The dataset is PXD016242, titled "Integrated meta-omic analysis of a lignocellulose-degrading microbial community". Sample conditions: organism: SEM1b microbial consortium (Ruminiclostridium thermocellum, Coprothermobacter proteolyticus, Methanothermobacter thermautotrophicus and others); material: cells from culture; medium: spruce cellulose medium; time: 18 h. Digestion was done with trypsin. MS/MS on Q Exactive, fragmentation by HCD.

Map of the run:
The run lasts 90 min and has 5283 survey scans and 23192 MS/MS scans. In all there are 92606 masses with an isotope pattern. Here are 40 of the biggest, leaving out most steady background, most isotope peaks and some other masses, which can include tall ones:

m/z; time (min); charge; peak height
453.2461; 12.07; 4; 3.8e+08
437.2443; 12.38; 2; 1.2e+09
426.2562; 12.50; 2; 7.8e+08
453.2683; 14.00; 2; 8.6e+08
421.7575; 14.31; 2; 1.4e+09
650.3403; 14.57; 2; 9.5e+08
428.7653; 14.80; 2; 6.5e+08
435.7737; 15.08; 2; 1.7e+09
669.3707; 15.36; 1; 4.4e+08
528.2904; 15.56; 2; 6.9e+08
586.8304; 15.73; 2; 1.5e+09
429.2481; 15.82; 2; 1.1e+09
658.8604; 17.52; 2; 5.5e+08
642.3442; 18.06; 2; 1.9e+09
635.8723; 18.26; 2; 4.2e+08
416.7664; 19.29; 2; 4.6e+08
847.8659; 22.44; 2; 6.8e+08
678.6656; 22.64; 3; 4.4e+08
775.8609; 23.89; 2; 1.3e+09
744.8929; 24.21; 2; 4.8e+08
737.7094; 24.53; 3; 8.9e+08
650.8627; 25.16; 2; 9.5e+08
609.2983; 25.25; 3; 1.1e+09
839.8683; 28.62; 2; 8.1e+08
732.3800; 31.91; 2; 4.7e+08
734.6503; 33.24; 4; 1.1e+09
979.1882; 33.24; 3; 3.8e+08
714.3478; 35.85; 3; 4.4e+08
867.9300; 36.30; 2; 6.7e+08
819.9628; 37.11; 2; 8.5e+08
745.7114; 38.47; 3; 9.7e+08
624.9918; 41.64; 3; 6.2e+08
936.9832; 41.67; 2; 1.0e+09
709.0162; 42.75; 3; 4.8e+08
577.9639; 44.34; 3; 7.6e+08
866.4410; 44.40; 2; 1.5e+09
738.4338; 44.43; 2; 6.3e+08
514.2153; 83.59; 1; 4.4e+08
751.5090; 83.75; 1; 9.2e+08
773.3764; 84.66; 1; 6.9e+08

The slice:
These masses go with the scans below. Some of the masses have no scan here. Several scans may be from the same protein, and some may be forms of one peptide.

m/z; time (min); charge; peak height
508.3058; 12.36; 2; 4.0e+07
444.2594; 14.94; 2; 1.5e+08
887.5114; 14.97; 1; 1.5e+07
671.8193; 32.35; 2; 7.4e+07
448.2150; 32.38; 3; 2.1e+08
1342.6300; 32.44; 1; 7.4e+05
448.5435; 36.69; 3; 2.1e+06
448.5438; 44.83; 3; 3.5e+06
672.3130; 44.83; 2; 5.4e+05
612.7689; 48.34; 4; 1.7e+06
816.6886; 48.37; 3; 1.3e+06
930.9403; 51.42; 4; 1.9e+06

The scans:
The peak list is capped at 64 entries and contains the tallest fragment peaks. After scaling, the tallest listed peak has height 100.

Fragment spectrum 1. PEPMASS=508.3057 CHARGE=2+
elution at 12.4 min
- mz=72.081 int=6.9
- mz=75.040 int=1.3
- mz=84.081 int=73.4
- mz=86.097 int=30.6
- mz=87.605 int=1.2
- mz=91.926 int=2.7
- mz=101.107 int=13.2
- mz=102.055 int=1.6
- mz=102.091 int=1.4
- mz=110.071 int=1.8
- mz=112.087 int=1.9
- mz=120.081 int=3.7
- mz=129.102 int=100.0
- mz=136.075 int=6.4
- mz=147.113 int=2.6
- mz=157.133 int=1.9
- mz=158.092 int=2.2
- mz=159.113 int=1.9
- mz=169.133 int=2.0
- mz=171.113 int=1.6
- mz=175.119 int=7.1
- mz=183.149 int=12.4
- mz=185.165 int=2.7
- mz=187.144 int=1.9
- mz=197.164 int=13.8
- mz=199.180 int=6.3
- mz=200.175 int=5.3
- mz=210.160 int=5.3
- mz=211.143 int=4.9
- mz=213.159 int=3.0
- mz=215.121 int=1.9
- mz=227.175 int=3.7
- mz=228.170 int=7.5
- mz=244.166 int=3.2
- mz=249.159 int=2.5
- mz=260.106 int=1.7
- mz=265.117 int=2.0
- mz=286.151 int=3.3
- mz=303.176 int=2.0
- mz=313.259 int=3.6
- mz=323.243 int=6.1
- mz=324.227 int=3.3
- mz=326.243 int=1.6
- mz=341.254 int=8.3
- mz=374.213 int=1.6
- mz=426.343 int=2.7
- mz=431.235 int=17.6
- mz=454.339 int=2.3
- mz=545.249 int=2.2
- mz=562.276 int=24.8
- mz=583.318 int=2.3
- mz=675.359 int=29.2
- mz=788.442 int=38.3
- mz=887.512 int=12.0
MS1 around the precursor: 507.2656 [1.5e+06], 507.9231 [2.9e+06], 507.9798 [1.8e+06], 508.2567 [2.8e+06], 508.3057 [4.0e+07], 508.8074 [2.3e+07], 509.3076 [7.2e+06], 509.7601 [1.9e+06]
Proposed sequence: KVIIMGAAGR (99%)
Protein: CobW/HypB/UreG nucleotide-binding domain-containing protein (COPRO5265_1089, B5Y9F3, Coprothermobacter proteolyticus)
Fragment ions:
72.081: Imm-V
84.081: Imm-K-NH3
86.097: Imm-L/I
101.107: a1
112.087: Imm-R-NH3
158.092: y1-NH3
175.119: y1
185.165: VI-CO internal
199.180: II-CO internal
200.175: a2
210.160: b2-H2O
211.143: b2-NH3
213.159: VI internal
227.175: II internal
228.170: b2
260.106: MGA internal
286.151: y3-NH3
303.176: y3
313.259: a3
323.243: b3-H2O
324.227: b3-NH3
326.243: VII internal
341.254: b3
374.213: y4
426.343: a4
431.235: y5
454.339: b4
545.249: y6-NH3
562.276: y6
675.359: y7
788.442: y8
887.512: y9

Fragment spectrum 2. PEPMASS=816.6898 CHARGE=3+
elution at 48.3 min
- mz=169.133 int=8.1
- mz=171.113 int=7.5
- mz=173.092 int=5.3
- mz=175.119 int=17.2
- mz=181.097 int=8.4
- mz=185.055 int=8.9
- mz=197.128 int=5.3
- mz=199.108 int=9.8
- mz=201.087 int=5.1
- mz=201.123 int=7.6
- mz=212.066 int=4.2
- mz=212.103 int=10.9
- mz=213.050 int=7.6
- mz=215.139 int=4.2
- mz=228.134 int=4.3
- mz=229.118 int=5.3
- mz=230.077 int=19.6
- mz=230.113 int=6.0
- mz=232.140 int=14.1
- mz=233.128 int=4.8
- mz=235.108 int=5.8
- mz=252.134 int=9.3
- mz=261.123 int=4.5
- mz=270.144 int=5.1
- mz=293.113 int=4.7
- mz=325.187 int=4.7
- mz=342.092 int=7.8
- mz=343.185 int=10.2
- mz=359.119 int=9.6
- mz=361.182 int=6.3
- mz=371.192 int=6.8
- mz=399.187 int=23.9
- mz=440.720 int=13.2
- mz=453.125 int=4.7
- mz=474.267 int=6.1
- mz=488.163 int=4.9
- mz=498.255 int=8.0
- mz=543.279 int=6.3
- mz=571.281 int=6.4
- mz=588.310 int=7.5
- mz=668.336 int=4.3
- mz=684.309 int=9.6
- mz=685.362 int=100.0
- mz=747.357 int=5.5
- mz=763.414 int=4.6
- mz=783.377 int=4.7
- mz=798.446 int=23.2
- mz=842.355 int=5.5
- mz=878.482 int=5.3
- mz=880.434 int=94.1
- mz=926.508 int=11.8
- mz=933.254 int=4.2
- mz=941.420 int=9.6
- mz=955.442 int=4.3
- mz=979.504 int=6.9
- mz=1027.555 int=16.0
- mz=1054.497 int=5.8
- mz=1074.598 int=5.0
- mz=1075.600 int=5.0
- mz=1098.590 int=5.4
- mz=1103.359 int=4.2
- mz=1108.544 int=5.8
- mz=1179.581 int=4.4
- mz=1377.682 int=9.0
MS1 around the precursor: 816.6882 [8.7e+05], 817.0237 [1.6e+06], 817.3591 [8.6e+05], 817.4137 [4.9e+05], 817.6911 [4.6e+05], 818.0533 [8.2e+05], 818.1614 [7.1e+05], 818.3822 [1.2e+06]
Proposed sequence: DNEEYEVVAFTATQIPNIEGR with an iron(III) ion in place of three protons (+52.911 Da); the site is not settled (90%)
Protein: CobW/HypB/UreG nucleotide-binding domain-containing protein (COPRO5265_1089, B5Y9F3, Coprothermobacter proteolyticus)
Fragment ions:
171.113: VA internal
173.092: TA internal
175.119: y1
181.097: y3 2+
201.123: EV-CO internal
212.066: b2-H2O
212.103: PN internal
213.050: b2-NH3
228.134: NI internal
229.118: EV internal
230.077: b2
230.113: TQ internal
232.140: y2
293.113: YE internal
325.187: IPN internal
342.092: b3-NH3
343.185: y6 2+
359.119: b3
361.182: y3
474.267: y4
571.281: y5-NH3
588.310: y5
668.336: y6-NH3
685.362: y6
798.446: y7
926.508: y8
1027.555: y9
1098.590: y10

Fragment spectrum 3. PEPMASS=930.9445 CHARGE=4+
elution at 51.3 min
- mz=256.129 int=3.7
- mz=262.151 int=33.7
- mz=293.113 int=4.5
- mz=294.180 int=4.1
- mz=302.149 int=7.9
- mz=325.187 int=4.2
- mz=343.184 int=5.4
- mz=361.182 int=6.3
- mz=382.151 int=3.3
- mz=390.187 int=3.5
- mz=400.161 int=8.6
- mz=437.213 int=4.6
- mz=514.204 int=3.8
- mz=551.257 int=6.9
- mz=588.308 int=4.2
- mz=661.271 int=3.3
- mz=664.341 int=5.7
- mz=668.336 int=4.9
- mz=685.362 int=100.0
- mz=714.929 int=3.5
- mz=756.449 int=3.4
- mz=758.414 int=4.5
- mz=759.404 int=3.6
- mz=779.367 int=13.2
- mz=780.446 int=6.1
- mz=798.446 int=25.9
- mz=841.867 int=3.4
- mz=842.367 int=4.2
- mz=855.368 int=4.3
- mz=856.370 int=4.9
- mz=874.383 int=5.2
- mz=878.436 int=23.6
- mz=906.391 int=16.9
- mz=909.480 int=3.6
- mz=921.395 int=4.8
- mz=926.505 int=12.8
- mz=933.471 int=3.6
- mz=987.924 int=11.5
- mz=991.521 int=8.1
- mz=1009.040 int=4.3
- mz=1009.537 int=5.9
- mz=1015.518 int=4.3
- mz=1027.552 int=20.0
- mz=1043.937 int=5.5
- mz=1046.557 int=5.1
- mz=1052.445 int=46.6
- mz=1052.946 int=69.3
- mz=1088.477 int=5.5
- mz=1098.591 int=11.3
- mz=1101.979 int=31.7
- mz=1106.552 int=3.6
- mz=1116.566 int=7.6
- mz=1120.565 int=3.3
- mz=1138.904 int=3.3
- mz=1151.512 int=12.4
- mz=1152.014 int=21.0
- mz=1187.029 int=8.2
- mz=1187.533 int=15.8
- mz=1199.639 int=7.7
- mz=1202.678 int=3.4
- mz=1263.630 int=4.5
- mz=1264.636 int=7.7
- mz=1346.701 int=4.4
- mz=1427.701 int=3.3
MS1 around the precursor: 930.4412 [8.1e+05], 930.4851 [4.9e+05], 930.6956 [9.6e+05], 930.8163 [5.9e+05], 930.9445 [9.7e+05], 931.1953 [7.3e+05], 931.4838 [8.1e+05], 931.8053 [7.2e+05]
Proposed sequence: DFHNFNVFFRDNEEYEVVAFTATQIPNIEGR as its M+2 isotope (99%)
Protein: CobW/HypB/UreG nucleotide-binding domain-containing protein (COPRO5265_1089, B5Y9F3, Coprothermobacter proteolyticus)
Fragment ions:
293.113: EY internal
325.187: IPN internal
343.184: y6 2+
361.182: y3
382.151: b3-H2O
400.161: b3
514.204: b4
588.308: y5
661.271: b5
668.336: y6-NH3
685.362: y6
798.446: y7
841.867: b13 2+
842.367: b13 2+ isotope
856.370: b7-H2O
874.383: b7
906.391: b14 2+
909.480: y8-NH3
926.505: y8
987.924: b15 2+
1009.537: y9-H2O
1027.552: y9
1043.937: b16-NH3 2+
1052.445: b16 2+
1052.946: b16 2+ isotope
1098.591: y10
1101.979: b17 2+
1151.512: b18 2+
1152.014: b18 2+ isotope
1187.029: b19 2+
1187.533: b19 2+ isotope
1199.639: y11
1346.701: y12

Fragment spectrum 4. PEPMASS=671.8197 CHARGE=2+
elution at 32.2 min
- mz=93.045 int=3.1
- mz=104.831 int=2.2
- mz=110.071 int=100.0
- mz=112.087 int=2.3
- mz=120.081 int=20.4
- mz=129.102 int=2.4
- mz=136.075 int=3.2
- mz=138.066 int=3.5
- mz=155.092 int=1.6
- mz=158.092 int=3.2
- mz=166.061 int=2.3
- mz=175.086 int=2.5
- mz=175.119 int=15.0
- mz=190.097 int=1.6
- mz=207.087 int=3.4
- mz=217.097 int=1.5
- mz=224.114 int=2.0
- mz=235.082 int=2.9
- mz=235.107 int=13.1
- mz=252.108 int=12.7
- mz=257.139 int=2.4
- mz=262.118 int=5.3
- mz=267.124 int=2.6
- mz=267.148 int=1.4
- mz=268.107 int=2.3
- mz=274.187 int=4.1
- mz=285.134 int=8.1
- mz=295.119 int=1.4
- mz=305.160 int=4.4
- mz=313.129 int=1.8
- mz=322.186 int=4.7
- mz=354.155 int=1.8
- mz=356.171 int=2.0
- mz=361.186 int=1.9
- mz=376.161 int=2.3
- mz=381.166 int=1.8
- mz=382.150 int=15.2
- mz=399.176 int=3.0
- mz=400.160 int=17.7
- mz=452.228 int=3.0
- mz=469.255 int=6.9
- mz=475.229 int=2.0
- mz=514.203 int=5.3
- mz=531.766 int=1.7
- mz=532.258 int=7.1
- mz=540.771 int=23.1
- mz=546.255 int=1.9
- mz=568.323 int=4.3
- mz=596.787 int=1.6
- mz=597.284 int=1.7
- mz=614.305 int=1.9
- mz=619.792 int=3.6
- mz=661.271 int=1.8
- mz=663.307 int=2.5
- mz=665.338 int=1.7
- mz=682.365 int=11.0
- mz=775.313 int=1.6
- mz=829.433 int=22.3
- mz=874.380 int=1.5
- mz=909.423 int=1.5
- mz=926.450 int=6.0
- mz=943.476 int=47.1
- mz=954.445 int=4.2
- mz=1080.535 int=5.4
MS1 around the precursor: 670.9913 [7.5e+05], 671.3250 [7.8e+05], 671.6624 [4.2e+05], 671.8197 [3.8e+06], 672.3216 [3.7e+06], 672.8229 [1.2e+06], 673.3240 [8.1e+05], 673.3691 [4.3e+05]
Proposed sequence: DFHNFNVFFR (99%)
Protein: CobW/HypB/UreG nucleotide-binding domain-containing protein (COPRO5265_1089, B5Y9F3, Coprothermobacter proteolyticus)
Fragment ions:
110.071: Imm-H
112.087: Imm-R-NH3
120.081: Imm-F
158.092: y1-NH3
175.119: y1
224.114: HN-CO internal
235.107: a2
252.108: HN internal
257.139: FH-CO internal
262.118: NF internal
285.134: FH internal
305.160: y2-NH3
322.186: y2
361.186: FNV internal
376.161: NFN internal
382.150: b3-H2O
399.176: FHN internal
400.160: b3
452.228: y3-NH3
469.255: y3
475.229: NFNV internal
514.203: b4
532.258: y8-NH3 2+
540.771: y8 2+
568.323: y4
614.305: y9 2+
661.271: b5
663.307: precursor-NH3 2+
665.338: y5-NH3
682.365: y5
775.313: b6
829.433: y6
874.380: b7
926.450: y7-NH3
943.476: y7
1080.535: y8

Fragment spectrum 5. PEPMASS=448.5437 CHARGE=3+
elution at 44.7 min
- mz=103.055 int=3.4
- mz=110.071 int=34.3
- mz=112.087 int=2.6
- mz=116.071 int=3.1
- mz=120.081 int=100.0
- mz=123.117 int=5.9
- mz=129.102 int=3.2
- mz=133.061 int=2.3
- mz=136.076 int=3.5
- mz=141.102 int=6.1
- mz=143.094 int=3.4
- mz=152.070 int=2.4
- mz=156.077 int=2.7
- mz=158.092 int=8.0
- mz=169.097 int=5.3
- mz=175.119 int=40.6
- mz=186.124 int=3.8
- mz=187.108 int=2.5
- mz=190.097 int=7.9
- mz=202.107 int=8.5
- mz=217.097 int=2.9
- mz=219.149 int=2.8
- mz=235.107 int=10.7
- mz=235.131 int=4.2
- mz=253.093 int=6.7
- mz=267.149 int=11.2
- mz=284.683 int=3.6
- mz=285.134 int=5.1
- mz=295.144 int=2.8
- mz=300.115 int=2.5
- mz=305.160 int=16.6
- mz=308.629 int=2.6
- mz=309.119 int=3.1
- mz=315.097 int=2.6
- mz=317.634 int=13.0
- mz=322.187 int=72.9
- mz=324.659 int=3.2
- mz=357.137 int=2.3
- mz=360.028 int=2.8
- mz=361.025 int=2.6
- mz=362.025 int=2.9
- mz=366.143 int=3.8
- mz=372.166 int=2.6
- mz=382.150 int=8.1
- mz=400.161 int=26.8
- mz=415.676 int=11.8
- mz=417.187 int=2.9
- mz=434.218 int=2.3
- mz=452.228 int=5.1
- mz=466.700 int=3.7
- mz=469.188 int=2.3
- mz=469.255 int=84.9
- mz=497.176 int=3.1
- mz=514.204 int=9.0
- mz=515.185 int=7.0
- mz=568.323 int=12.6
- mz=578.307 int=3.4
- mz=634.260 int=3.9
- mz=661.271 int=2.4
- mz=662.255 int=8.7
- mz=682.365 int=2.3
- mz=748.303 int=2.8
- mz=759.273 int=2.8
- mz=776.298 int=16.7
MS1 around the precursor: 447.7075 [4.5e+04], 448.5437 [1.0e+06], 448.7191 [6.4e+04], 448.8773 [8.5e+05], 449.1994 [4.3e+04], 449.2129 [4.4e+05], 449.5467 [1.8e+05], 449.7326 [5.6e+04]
Compared with scan 4, the neutral mass is about 0.98 Da heavier. The peaks in common include scan 4's b3, y1, y2, y3, y4 and y5. Moved by the same mass: that scan's b4 to 515.185, b5 to 662.255, b6 to 776.298.
Proposed sequence: DFHN[+0.9840]FNVFFR (90%)
Protein: CobW/HypB/UreG nucleotide-binding domain-containing protein (COPRO5265_1089, B5Y9F3, Coprothermobacter proteolyticus)
Fragment ions:
110.071: Imm-H
112.087: Imm-R-NH3
120.081: Imm-F
158.092: y1-NH3
175.119: y1
235.107: a2
235.131: y3 2+
253.093: HN[+0.9840] internal
267.149: FF-CO internal
285.134: FH internal
295.144: FF internal
305.160: y2-NH3
322.187: y2
372.166: a3
382.150: b3-H2O
400.161: b3
452.228: y3-NH3
469.255: y3
497.176: b4-H2O
514.204: HN[+0.9840]FN internal
515.185: b4
568.323: y4
634.260: a5
662.255: b5
682.365: y5
748.303: a6
759.273: b6-NH3
776.298: b6

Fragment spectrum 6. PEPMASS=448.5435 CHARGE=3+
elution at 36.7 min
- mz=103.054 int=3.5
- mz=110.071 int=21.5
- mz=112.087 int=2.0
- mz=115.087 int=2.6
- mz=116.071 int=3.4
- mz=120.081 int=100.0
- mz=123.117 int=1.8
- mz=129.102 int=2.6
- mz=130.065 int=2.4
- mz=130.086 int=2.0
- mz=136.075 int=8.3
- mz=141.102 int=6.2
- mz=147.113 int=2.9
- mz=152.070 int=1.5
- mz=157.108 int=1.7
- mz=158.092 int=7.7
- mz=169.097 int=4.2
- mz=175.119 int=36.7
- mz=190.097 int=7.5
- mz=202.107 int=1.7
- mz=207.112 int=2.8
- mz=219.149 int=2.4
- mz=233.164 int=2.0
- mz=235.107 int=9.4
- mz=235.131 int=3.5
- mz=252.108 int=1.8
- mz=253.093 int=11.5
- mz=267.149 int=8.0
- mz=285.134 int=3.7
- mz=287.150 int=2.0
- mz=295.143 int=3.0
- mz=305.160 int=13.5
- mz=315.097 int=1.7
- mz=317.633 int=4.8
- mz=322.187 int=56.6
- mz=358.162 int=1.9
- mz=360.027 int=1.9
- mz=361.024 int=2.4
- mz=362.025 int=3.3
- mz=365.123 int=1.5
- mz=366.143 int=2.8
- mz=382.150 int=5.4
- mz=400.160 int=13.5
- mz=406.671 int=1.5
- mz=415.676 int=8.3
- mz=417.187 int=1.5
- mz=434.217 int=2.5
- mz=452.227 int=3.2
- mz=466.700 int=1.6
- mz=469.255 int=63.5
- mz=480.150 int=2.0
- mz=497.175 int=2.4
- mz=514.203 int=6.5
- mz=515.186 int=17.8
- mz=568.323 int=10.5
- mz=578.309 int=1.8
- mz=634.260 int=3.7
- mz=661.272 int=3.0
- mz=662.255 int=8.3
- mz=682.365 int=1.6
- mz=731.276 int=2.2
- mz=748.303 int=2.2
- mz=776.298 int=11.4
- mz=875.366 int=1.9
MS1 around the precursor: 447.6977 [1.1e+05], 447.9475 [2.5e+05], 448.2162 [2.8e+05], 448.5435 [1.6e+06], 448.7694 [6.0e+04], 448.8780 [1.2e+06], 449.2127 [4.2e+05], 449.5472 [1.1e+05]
The same precursor as scan 5, but 8 min earlier. Recurring here: that scan's b5, b6, y1, y2, y3, y3 2+, y4 and y5.
Proposed sequence: DFHN[+0.9840]FNVFFR (95%)
Protein: CobW/HypB/UreG nucleotide-binding domain-containing protein (COPRO5265_1089, B5Y9F3, Coprothermobacter proteolyticus)
Fragment ions:
110.071: Imm-H
112.087: Imm-R-NH3
120.081: Imm-F
157.108: y1-H2O
158.092: y1-NH3
175.119: y1
235.107: a2
235.131: y3 2+
253.093: HN[+0.9840] internal
267.149: FF-CO internal
285.134: FH internal
295.143: FF internal
305.160: y2-NH3
322.187: y2
382.150: b3-H2O
400.160: b3
452.227: y3-NH3
469.255: y3
497.175: b4-H2O
514.203: HN[+0.9840]FN internal
515.186: b4
568.323: y4
634.260: a5
662.255: b5
682.365: y5
748.303: a6
776.298: b6
875.366: b7

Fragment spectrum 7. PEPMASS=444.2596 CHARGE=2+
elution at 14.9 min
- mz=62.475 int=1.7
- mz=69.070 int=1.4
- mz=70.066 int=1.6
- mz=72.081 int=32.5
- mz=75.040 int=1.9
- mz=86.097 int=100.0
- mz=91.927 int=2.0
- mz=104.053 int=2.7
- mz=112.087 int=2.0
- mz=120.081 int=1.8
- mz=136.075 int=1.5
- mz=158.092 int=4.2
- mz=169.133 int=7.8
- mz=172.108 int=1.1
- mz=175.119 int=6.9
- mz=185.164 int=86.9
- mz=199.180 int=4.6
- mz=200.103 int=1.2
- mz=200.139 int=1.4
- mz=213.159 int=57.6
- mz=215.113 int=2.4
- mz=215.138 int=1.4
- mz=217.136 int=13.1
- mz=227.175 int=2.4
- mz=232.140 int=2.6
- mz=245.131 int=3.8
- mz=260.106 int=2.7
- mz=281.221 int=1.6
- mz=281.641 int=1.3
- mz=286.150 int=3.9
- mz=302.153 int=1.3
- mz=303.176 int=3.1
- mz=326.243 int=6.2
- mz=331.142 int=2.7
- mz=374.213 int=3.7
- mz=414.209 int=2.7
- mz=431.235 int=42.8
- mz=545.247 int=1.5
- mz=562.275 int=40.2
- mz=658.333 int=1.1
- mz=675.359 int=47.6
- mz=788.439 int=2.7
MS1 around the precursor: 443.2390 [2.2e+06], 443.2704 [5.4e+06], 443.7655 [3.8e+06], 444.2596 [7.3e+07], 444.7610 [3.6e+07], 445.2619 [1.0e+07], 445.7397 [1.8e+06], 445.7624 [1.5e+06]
Relative to scan 1, this peptide measures about 128.09 Da lighter. Recurring here: that scan's y1, y3, y4, y5, y6, y7 and y8. Shifted by that mass: scan 1's b3 to 213.159 (b2 here), b4 to 326.243 (b3 here).
Proposed sequence: VIIMGAAGR (99%)
Protein: CobW/HypB/UreG nucleotide-binding domain-containing protein (COPRO5265_1089, B5Y9F3, Coprothermobacter proteolyticus)
Fragment ions:
72.081: Imm-V
86.097: Imm-L/I
104.053: Imm-M
112.087: Imm-R-NH3
158.092: y1-NH3
175.119: y1
185.164: a2
199.180: II-CO internal
200.103: GAA internal
213.159: b2
215.113: y2-NH3
217.136: IM-CO internal
227.175: II internal
232.140: y2
245.131: IM internal
260.106: MGA internal
281.641: y6 2+
286.150: y3-NH3
302.153: IMG internal
303.176: y3
326.243: b3
331.142: MGAA internal
374.213: y4
414.209: y5-NH3
431.235: y5
545.247: y6-NH3
562.275: y6
658.333: y7-NH3
675.359: y7
788.439: y8

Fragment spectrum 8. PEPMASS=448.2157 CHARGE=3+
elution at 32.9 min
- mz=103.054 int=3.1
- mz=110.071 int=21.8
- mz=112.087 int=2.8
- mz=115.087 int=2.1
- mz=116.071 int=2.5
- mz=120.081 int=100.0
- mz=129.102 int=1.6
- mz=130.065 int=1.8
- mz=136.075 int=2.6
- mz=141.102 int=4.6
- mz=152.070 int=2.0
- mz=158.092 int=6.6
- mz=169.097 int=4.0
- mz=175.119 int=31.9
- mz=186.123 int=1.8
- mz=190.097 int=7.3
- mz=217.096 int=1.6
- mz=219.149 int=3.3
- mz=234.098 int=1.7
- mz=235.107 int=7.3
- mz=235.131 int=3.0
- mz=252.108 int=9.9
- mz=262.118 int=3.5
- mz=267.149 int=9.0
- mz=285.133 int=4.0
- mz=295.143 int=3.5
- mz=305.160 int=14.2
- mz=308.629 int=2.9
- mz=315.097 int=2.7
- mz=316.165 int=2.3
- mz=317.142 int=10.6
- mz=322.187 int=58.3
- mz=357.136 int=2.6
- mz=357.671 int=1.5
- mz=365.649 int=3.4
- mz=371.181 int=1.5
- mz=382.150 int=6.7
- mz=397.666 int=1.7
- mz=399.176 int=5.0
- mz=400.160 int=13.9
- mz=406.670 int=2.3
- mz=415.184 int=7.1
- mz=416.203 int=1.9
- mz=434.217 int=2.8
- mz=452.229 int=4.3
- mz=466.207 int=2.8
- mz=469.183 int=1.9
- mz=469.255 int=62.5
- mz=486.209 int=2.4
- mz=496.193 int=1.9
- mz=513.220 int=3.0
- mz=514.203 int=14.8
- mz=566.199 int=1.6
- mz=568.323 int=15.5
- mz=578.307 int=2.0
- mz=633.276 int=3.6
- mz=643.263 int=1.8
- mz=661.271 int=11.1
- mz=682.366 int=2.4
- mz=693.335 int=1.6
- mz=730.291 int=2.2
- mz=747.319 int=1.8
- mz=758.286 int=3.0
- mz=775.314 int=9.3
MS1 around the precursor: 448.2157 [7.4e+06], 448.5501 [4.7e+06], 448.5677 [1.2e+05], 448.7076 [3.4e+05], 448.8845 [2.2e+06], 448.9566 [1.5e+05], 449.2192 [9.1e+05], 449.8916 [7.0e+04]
The same neutral mass as scan 4, at another charge. Shared peaks include that scan's b4, b5, b6, y1, y2, y3, y4 and y5.
Proposed sequence: DFHNFNVFFR (99%)
Protein: CobW/HypB/UreG nucleotide-binding domain-containing protein (COPRO5265_1089, B5Y9F3, Coprothermobacter proteolyticus)
Fragment ions:
110.071: Imm-H
112.087: Imm-R-NH3
120.081: Imm-F
158.092: y1-NH3
175.119: y1
235.107: a2
235.131: y3 2+
252.108: HN internal
262.118: NF internal
267.149: FF-CO internal
285.133: FH internal
295.143: FF internal
305.160: y2-NH3
322.187: y2
382.150: b3-H2O
399.176: FHN internal
400.160: b3
452.229: y3-NH3
469.255: y3
486.209: a4
496.193: b4-H2O
513.220: HNFN internal
514.203: b4
568.323: y4
633.276: a5
643.263: b5-H2O
661.271: b5
682.366: y5
747.319: a6
758.286: b6-NH3
775.314: b6

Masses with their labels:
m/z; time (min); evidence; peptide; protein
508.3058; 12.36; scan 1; KVIIMGAAGR; CobW/HypB/UreG nucleotide-binding domain-containing protein (B5Y9F3)
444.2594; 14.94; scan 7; VIIMGAAGR; CobW/HypB/UreG nucleotide-binding domain-containing protein (B5Y9F3)
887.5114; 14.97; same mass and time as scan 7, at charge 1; VIIMGAAGR; CobW/HypB/UreG nucleotide-binding domain-containing protein (B5Y9F3)
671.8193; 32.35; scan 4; DFHNFNVFFR; CobW/HypB/UreG nucleotide-binding domain-containing protein (B5Y9F3)
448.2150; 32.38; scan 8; DFHNFNVFFR; CobW/HypB/UreG nucleotide-binding domain-containing protein (B5Y9F3)
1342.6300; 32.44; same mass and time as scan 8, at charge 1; DFHNFNVFFR; CobW/HypB/UreG nucleotide-binding domain-containing protein (B5Y9F3)
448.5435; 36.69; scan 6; DFHN[+0.9840]FNVFFR; CobW/HypB/UreG nucleotide-binding domain-containing protein (B5Y9F3)
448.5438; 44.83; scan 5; DFHN[+0.9840]FNVFFR; CobW/HypB/UreG nucleotide-binding domain-containing protein (B5Y9F3)
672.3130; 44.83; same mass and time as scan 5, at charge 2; DFHN[+0.9840]FNVFFR; CobW/HypB/UreG nucleotide-binding domain-containing protein (B5Y9F3)
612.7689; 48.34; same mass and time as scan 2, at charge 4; DNEEYEVVAFTATQIPNIEGR with an iron(III) ion in place of three protons (+52.911 Da); the site is not settled; CobW/HypB/UreG nucleotide-binding domain-containing protein (B5Y9F3)
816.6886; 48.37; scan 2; DNEEYEVVAFTATQIPNIEGR plus an iron(III) ion in place of three protons (+52.911 Da), site not determined; CobW/HypB/UreG nucleotide-binding domain-containing protein (B5Y9F3)
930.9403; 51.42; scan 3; DFHNFNVFFRDNEEYEVVAFTATQIPNIEGR as its M+2 isotope; CobW/HypB/UreG nucleotide-binding domain-containing protein (B5Y9F3)

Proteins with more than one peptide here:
- Scans 1, 2, 3, 4, 5, 6, 7 and 8: 5 peptides of CobW/HypB/UreG nucleotide-binding domain-containing protein (COPRO5265_1089, B5Y9F3, Coprothermobacter proteolyticus). These scans cover residues 4-44 of its 438 residues.